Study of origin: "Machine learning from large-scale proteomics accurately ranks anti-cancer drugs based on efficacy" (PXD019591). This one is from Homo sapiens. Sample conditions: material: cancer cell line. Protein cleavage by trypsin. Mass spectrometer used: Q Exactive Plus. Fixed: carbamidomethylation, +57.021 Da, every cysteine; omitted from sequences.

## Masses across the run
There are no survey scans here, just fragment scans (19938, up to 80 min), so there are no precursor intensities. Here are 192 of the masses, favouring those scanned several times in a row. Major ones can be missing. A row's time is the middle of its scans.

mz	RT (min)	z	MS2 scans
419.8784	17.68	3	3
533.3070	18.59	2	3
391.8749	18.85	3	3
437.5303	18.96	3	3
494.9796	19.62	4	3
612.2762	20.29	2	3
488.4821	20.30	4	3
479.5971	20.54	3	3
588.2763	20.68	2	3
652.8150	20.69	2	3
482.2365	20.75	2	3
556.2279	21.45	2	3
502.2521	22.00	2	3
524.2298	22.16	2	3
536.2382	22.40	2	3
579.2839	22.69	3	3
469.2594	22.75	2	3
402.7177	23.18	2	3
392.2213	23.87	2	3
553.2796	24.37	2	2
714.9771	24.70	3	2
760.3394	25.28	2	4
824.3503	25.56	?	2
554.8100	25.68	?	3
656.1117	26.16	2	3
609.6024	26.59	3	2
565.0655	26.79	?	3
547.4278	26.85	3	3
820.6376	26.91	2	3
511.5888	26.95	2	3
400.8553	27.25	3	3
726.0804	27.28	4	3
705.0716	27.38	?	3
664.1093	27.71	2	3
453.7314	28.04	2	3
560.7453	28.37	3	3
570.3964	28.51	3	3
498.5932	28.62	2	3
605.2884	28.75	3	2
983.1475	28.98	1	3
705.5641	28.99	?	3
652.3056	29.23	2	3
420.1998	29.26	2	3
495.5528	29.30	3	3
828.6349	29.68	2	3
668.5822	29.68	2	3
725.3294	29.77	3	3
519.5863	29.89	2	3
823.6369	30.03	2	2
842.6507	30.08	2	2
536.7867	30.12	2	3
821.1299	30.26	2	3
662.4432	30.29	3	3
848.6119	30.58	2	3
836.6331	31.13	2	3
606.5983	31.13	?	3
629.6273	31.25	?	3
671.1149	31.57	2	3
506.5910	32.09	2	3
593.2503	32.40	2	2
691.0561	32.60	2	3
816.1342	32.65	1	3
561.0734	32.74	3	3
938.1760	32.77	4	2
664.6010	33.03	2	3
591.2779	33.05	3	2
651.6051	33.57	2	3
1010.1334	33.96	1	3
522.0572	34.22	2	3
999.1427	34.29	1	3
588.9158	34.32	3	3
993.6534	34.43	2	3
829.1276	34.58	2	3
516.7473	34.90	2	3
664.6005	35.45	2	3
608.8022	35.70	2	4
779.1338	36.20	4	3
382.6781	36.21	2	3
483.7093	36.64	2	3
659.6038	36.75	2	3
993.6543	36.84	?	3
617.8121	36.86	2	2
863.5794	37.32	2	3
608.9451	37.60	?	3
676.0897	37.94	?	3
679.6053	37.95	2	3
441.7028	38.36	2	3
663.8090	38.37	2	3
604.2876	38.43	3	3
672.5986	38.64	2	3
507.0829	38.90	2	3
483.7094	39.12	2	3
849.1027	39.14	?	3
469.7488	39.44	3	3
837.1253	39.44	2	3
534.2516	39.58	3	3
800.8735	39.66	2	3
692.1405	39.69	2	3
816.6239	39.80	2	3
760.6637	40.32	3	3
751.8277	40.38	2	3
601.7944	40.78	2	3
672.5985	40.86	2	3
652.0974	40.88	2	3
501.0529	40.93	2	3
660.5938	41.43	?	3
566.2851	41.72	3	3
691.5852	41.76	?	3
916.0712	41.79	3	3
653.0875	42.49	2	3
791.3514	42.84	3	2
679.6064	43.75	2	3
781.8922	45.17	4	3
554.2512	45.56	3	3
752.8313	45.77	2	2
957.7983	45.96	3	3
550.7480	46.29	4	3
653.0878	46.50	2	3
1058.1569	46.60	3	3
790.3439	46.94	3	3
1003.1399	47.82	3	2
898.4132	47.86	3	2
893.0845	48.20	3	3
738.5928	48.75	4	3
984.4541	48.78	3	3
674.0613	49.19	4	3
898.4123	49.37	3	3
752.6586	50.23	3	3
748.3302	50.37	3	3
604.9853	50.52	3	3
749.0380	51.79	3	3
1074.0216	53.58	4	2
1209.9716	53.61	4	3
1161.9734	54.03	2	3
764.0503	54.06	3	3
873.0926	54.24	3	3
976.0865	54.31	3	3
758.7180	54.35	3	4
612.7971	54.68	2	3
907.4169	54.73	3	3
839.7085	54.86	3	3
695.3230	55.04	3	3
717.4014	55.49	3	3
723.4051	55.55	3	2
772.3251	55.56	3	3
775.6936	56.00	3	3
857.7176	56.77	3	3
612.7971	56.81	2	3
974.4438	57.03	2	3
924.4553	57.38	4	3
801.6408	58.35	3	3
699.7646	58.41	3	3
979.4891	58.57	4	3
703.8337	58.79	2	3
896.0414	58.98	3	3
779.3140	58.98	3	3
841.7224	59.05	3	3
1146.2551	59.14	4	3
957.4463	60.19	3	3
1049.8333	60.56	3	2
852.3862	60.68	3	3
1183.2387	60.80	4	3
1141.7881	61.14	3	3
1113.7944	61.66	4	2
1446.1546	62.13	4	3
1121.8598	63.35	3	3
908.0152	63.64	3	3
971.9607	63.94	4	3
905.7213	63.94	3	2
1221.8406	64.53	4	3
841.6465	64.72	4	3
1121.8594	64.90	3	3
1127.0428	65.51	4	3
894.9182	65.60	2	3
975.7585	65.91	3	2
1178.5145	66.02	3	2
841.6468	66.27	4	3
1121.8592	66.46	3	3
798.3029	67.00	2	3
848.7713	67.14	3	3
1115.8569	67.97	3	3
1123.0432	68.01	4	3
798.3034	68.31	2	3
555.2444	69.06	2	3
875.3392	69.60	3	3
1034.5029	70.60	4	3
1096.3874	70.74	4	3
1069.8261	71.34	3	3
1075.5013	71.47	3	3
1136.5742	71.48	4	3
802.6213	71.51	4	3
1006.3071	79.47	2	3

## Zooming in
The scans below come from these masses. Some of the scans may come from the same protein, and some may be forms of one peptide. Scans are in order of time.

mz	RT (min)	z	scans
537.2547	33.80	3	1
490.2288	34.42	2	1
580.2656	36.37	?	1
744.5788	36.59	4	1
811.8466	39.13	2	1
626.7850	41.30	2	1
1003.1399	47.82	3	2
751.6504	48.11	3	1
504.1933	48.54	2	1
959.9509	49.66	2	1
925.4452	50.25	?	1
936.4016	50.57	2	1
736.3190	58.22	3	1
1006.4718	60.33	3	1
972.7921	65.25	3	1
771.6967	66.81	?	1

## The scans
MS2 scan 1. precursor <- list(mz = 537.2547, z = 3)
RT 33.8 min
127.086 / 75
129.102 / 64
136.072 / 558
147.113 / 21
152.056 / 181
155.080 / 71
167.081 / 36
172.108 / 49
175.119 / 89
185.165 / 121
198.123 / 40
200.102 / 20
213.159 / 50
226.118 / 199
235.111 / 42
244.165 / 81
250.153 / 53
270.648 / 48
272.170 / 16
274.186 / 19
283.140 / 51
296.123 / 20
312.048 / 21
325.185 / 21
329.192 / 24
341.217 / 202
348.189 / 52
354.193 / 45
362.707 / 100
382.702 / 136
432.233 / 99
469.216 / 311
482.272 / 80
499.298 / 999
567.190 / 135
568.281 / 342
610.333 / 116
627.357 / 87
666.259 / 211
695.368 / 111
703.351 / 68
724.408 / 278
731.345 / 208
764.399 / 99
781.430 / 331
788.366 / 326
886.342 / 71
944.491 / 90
Interpreted peaks:
499.298,y4
568.281,b5-H3PO4
781.430,y7
788.366,b7-H3PO4
469.216,b4-H3PO4
724.408,y6
666.259,b5
731.345,b6-H3PO4
226.118,internal-PQ
382.702,y7-NH3++
567.190,b4
610.333,y5-NH3
362.707,y6++
764.399,y7-NH3
944.491,y8
175.119,y1
627.357,y5
482.272,y4-NH3
127.086,internal-GP-CO
155.080,internal-GP
886.342,b7
250.153,y4++
283.140,internal-GPQ
235.111,b4-H3PO4++
198.123,internal-PQ-CO
325.185,internal-PQV
274.186,y2
Candidate sequences: {"S(+79.97)RQDVYGPQPQVR": "99%"}
Source protein: Catenin delta-1 (CTNND1, O60716)

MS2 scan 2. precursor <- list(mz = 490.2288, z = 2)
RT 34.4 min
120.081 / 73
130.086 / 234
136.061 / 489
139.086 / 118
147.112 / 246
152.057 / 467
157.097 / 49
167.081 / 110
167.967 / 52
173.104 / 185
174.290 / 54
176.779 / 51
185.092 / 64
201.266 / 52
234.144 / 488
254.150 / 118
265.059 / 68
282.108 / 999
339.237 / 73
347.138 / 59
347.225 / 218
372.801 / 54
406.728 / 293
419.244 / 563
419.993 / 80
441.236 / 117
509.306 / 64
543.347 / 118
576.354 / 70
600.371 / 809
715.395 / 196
Interpreted peaks:
282.108,b3-H3PO4
600.371,y6
234.144,y2
406.728,y8++
147.112,y1
130.086,y1-NH3
347.225,y3
715.395,y7
254.150,internal-GPV
543.347,y5
441.236,p-H3PO4++
167.081,b2-H3PO4
265.059,b2
Candidate sequences: {"S(+79.97)PDGPVLSK": "99%"}
Source protein: Tetratricopeptide repeat protein 28 (TTC28, Q96AY4)

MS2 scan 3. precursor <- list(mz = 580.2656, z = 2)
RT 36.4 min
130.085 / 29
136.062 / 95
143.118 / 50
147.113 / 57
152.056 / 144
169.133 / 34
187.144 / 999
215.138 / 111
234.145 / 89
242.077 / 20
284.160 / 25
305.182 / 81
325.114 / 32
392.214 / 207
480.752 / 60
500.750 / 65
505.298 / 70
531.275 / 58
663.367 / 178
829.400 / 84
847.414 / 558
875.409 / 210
Interpreted peaks:
187.144,a2
847.414,y9-H3PO4
392.214,y4
663.367,y7
215.138,b2
234.145,y2
305.182,y3
505.298,y5
480.752,y10-H3PO4++
531.275,p-H3PO4++
147.113,y1
130.085,y1-NH3
284.160,b3-H3PO4
Candidate sequences: {"TIS(+79.97)DGTISASK": "99%"}
Source protein: Formin-binding protein 1-like (FNBP1L, Q5T0N5)

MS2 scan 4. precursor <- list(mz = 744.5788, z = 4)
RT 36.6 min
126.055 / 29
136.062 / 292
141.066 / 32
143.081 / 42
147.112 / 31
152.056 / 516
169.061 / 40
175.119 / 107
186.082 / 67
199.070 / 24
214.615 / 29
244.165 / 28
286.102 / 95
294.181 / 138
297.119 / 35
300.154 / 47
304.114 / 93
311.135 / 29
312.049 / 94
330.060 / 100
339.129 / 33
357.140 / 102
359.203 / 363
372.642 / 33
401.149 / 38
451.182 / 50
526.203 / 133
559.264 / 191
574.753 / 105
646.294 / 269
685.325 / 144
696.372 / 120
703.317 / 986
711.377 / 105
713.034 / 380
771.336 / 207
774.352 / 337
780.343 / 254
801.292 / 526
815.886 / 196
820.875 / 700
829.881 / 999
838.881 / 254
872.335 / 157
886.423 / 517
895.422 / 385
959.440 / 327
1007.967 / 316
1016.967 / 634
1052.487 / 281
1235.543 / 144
Interpreted peaks:
829.881,b18-H2O++
703.317,y7-H3PO4
1016.967,b22++
801.292,y7
886.423,b19-H2O++
895.422,b19++
359.203,y3
774.352,y8-H3PO4
959.440,y11-H3PO4
1007.967,b22-H2O++
1052.487,b23++
646.294,y6-H3PO4
780.343,b17-H2O++
838.881,b18++
771.336,b9-H2O
559.264,y5-H3PO4
872.335,y8
1235.543,b13
526.203,y4
175.119,y1
357.140,b4-H2O
286.102,b3-H2O
304.114,b3
300.154,internal-LEG
143.081,internal-AA
401.149,y7++
372.642,y6++
214.615,y4-H3PO4++
199.070,b2-H2O
Candidate sequences: {"ESSAAQAGSHATHPGTSVLEGGAAGSMS(+79.97)PSR": "90%"}
Source protein: NHS-like protein 1 (NHSL1, Q5SYE7)

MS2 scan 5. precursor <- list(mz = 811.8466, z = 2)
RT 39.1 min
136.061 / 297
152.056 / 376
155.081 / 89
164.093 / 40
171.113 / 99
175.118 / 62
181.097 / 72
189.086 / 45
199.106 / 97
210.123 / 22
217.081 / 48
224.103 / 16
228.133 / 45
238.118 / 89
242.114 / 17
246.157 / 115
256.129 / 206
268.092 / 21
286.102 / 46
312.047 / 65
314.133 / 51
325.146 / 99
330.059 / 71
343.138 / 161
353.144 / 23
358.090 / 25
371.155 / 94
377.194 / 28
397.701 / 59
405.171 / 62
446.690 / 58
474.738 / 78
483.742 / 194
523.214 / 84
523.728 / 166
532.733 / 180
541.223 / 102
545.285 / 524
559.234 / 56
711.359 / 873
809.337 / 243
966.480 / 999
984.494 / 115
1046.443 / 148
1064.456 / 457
Interpreted peaks:
966.480,y10-H3PO4
711.359,y7-H3PO4
545.285,y5
1064.456,y10
809.337,y7
256.129,internal-GPT
483.742,y10-H3PO4++
532.733,y10++
523.728,y10-H2O++
1046.443,y10-H2O
246.157,y2
541.223,b6-H2O
171.113,internal-PT-CO
199.106,internal-PT
238.118,internal-GPT-H2O
155.081,internal-GP
181.097,internal-PT-H2O
175.118,y1
446.690,y8-H2O++
559.234,b6
217.081,b2
286.102,b3-H2O
189.086,a2
377.194,y3
242.114,internal-SGP
224.103,internal-SGP-H2O
Candidate sequences: {"DTSGPTPGTPS(+79.97)PAMAR": "90%"}
Source protein: Proline-rich protein 36 (PRR36, Q9H6K5)

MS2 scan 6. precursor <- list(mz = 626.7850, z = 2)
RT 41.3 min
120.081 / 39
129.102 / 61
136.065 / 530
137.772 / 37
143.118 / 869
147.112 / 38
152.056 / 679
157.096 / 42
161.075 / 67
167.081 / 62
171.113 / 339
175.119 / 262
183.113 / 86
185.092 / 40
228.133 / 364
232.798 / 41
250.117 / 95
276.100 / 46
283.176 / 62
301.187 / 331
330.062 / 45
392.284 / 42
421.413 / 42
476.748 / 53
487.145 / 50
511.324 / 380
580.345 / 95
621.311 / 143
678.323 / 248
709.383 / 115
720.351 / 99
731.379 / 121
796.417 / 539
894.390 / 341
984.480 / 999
Interpreted peaks:
984.480,y10-H3PO4
143.118,a2
796.417,y8-H3PO4
511.324,y5
228.133,b3
894.390,y8
171.113,b2
301.187,y3
678.323,y6
709.383,y7-H3PO4
580.345,y6-H3PO4
283.176,y3-H2O
129.102,y1-H2O
276.100,internal-GMS
157.096,internal-VG
147.112,y1
Candidate sequences: {"AVGMSES(+79.97)PIGPK": "99%"}
Source protein: Tensin-3 (TNS3, Q68CZ2)

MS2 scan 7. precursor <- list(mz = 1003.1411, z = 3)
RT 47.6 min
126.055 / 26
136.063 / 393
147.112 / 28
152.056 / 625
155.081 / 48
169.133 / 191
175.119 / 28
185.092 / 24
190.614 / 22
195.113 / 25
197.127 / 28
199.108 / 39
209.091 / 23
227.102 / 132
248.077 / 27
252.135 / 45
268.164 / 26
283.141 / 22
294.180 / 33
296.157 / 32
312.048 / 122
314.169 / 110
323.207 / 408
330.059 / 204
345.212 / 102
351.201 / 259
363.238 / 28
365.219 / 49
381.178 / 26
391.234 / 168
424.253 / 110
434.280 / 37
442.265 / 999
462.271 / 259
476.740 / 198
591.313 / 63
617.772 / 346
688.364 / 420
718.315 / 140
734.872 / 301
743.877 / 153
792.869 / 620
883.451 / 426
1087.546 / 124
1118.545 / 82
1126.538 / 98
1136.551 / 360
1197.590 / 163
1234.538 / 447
Interpreted peaks:
442.265,y4
792.869,y15++
1234.538,y11
883.451,y8
1136.551,y22++
617.772,y11++
462.271,internal-PPPVA
351.201,internal-PGPV
476.740,y9-H3PO4++
169.133,internal-PV-CO
391.234,internal-PPPV
1197.590,b13
743.877,y15-H3PO4++
718.315,b8-H2O
227.102,internal-PE
424.253,y4-H2O
345.212,y3
591.313,internal-PPVAPE
365.219,internal-PPVA
155.081,internal-PG
252.135,internal-PGP
199.108,internal-PT
294.180,internal-PPV
147.112,y1
197.127,internal-PV
381.178,internal-PEPG
268.164,internal-PVA
195.113,internal-PP
185.092,internal-PS
209.091,internal-PE-H2O
Candidate sequences: {"YGGSVGSQPPPVAPEPGPVPSS(+79.97)PSQEPPTK": "85%", "anything else": "15%"}
Source protein: UBX domain-containing protein 1 (UBXN1, Q04323)

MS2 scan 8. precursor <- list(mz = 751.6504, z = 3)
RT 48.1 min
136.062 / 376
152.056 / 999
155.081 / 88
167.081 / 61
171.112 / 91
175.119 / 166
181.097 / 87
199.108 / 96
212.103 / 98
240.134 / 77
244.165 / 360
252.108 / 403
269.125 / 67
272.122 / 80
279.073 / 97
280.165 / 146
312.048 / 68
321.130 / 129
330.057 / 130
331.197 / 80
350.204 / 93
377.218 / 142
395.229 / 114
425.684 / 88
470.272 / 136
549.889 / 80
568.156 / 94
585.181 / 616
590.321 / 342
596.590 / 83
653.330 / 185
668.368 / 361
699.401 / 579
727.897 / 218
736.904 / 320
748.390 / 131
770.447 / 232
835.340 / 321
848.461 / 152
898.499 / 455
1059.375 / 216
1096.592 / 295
Interpreted peaks:
585.181,b5-H3PO4
699.401,y7
898.499,y10
252.108,b2
244.165,y2
590.321,y13-H3PO4++
736.904,y16-H3PO4++
1096.592,y12
770.447,y8
1059.375,b9-H3PO4
321.130,b3-H3PO4
279.073,internal-T(+79.97)P
199.108,internal-PT
350.204,y7++
171.112,internal-PT-CO
181.097,internal-PT-H2O
331.197,y3
240.134,internal-AAP
Candidate sequences: {"NHS(+79.97)PS(+79.97)PPVT(+79.97)PTGAAPSLASPK": "98%"}
Source protein: NHS-like protein 1 (NHSL1, Q5SYE7)

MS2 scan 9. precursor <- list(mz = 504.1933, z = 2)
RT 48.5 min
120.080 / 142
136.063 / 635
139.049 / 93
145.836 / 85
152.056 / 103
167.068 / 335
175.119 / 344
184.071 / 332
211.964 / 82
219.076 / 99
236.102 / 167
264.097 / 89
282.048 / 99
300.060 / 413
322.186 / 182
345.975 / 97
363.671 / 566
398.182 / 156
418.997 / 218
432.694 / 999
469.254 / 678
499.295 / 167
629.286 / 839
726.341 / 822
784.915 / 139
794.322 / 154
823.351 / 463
Interpreted peaks:
629.286,y4
726.341,y5
469.254,y3
363.671,y5++
175.119,y1
184.071,b2-H3PO4
322.186,y2
398.182,y6-H3PO4++
120.080,immonium F
282.048,b2
Candidate sequences: {"NS(+79.97)PCFFR": "99%"}
Source protein: Isoform PDE4B3 of 3',5'-cyclic-AMP phosphodiesterase 4B (PDE4B, Q07343-3)

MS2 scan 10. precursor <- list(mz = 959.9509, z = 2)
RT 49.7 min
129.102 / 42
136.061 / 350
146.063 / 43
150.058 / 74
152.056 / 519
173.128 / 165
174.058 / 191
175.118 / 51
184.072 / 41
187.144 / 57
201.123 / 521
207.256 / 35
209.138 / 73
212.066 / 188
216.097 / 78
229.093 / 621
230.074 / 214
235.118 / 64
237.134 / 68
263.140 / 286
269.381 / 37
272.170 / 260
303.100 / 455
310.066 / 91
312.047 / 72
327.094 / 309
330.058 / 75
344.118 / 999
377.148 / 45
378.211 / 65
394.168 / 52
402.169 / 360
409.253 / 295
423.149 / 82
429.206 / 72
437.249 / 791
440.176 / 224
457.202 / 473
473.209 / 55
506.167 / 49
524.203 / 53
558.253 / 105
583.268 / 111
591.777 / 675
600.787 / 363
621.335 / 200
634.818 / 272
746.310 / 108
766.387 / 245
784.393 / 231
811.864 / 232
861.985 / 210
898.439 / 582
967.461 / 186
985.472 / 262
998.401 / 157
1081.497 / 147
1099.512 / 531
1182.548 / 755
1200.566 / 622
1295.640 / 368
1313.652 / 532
Interpreted peaks: none
Candidate sequences: unknown

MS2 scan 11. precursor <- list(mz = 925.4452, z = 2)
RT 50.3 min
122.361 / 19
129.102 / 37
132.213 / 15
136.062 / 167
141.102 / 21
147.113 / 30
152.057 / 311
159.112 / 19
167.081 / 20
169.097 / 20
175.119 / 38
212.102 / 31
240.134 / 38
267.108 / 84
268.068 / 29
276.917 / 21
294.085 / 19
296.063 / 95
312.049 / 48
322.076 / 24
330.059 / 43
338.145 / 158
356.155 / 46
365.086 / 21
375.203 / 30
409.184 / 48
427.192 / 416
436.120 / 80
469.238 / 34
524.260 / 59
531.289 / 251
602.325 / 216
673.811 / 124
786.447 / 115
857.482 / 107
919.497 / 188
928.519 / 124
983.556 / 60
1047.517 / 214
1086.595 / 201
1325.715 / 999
Interpreted peaks:
1325.715,y15
427.192,b6-H3PO4
531.289,y5
602.325,y6
1086.595,y12
928.519,y10
786.447,y8
857.482,y9
296.063,b3
436.120,b5-H2O
356.155,b5-H3PO4
175.119,y1
240.134,internal-AAP
469.238,internal-PAASAA
268.068,a3
141.102,internal-AP-CO
365.086,b4-H2O
169.097,internal-AP
Candidate sequences: {"S(+79.97)GASAAPAASAAAALAPSATR": "95%"}
Source protein: Centromere protein V (CENPV, Q7Z7K6)

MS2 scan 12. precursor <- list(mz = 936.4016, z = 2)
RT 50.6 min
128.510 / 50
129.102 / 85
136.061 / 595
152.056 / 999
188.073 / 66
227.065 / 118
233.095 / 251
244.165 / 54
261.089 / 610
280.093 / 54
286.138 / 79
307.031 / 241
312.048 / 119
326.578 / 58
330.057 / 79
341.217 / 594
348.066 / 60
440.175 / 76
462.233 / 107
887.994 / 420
Interpreted peaks:
261.089,b2
341.217,y3
233.095,a2
129.102,y1-H2O
286.138,internal-IGD
244.165,y2
Candidate sequences: {"MEIGDTLSTAEESS(+79.97)PPK": "30%", "MEIGDTLS(+79.97)TAEESSPPK": "10%", "MEIGDTLSTAEES(+79.97)SPPK": "5%", "anything else": "55%"}
Source protein: Histone-lysine N-methyltransferase SETD2 (SETD2, Q9BYW2), if the peptide is right

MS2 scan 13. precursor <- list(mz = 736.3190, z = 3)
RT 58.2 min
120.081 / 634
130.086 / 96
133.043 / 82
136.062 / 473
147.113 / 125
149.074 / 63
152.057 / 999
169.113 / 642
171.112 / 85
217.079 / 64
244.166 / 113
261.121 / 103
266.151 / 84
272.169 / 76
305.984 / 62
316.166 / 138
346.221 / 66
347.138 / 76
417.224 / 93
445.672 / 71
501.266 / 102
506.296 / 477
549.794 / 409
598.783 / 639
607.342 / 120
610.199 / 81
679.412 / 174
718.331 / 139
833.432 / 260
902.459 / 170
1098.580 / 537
Interpreted peaks:
598.783,y10++
120.081,immonium F
1098.580,y10-H3PO4
506.296,y4
549.794,y10-H3PO4++
833.432,y7
902.459,y8-H3PO4
316.166,internal-PAF
147.113,y1
607.342,y5
261.121,internal-PY
501.266,y9-H3PO4++
130.086,y1-NH3
417.224,y7++
133.043,immonium C(cam)
217.079,b2
Candidate sequences: {"ESMCSTPAFPVS(+79.97)PETPYVK": "90%"}
Source protein: Tensin-3 (TNS3, Q68CZ2)

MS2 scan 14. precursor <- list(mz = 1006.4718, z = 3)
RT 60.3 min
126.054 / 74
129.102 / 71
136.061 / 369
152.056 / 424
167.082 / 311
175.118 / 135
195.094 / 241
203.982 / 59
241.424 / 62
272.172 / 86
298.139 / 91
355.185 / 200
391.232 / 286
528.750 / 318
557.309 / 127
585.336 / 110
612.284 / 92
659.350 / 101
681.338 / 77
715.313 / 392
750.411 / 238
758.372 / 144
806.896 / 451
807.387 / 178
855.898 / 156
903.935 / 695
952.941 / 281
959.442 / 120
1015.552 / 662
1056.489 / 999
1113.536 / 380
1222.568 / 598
Interpreted peaks:
1056.489,y9
1015.552,b11-H3PO4
1222.568,y11-H3PO4
806.896,y15-H3PO4++
715.313,y6
1113.536,b11
528.750,y9++
391.232,internal-PPPV
952.941,y17++
750.411,b8-H3PO4
855.898,y15++
758.372,y14-H3PO4++
175.118,y1
557.309,internal-PPAPPP
959.442,y8
585.336,internal-PPPPPV
Candidate sequences: {"KLDPAVGS(+79.97)PPAPPPPPVPS(+79.97)PPFPCPADR": "90%"}
Source protein: NHS-like protein 1 (NHSL1, Q5SYE7)

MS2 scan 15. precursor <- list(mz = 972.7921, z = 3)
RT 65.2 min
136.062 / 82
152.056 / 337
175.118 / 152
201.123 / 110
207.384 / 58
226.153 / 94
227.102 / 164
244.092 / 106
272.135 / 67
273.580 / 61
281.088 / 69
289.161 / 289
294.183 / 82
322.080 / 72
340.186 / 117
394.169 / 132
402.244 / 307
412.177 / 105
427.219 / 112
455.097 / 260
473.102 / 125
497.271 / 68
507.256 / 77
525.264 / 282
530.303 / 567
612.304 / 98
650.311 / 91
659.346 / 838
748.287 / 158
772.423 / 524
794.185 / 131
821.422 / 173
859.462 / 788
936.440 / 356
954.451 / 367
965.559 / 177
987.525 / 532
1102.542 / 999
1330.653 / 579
Interpreted peaks:
1102.542,y9
659.346,y5
859.462,y7
1330.653,y11
530.303,y4
987.525,y8
772.423,y6
954.451,b11
936.440,b11-H2O
402.244,y3
289.161,y2
525.264,b6
821.422,y14++
227.102,internal-PE
175.118,y1
394.169,b5-H2O
340.186,internal-PEL
427.219,internal-PELS
201.123,internal-LS
244.092,internal-DQ
412.177,b5
612.304,b7
507.256,b6-H2O
322.080,internal-PGS(+79.97)
497.271,a6
272.135,y2-NH3
Candidate sequences: {"GAGPELSTGPSPGS(+79.97)PTLDIDQSIEQLNR": "45%", "GAGPELSTGPS(+79.97)PGSPTLDIDQSIEQLNR": "45%"}
Source protein: Tensin-3 (TNS3, Q68CZ2)

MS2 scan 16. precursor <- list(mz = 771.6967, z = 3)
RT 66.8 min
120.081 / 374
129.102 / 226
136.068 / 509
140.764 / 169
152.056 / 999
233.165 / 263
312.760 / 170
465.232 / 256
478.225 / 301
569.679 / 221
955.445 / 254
Interpreted peaks:
478.225,y8++
955.445,y8
129.102,y1-H2O
Candidate sequences: {"LSQLEEHLS(+79.97)QLQDNPPQEK": "35%", "LS(+79.97)QLEEHLSQLQDNPPQEK": "20%", "anything else": "45%"}
Source protein: Nuclear mitotic apparatus protein 1 (NUMA1, Q14980), if the peptide is right

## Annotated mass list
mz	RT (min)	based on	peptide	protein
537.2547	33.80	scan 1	S(+79.97)RQDVYGPQPQVR	CTNND1
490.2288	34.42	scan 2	S(+79.97)PDGPVLSK	TTC28
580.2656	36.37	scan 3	TIS(+79.97)DGTISASK	FNBP1L
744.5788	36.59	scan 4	ESSAAQAGSHATHPGTSVLEGGAAGSMS(+79.97)PSR	NHSL1
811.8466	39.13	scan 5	DTSGPTPGTPS(+79.97)PAMAR	PRR36
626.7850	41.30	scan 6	AVGMSES(+79.97)PIGPK	TNS3
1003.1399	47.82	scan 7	YGGSVGSQPPPVAPEPGPVPSS(+79.97)PSQEPPTK	UBXN1
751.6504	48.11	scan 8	NHS(+79.97)PS(+79.97)PPVT(+79.97)PTGAAPSLASPK	NHSL1
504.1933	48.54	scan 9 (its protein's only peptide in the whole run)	NS(+79.97)PCFFR	PDE4B (rests on one peptide)
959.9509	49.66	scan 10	unlabelled	-
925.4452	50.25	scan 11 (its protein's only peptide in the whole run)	S(+79.97)GASAAPAASAAAALAPSATR	CENPV (rests on one peptide)
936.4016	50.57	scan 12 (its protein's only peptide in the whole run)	MEIGDTLSTAEESS(+79.97)PPK (only a guess)	SETD2, if the peptide is right (rests on one peptide)
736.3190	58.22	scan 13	ESMCSTPAFPVS(+79.97)PETPYVK	TNS3
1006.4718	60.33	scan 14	KLDPAVGS(+79.97)PPAPPPPPVPS(+79.97)PPFPCPADR	NHSL1
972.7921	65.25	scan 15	GAGPELSTGPSPGS(+79.97)PTLDIDQSIEQLNR (site uncertain)	TNS3
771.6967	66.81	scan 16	LSQLEEHLS(+79.97)QLQDNPPQEK (only a guess)	NUMA1, if the peptide is right

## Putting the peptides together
- Scans 4, 8 and 14: 3 peptides of NHS-like protein 1 (NHSL1, Q5SYE7). These scans cover residues 923-950, 1249-1279 and 1384-1404 of its 1610 residues.
- Scans 6, 13 and 15: 3 peptides of Tensin-3 (TNS3, Q68CZ2). These scans cover residues 677-704, 839-857 and 895-906 of its 1445 residues.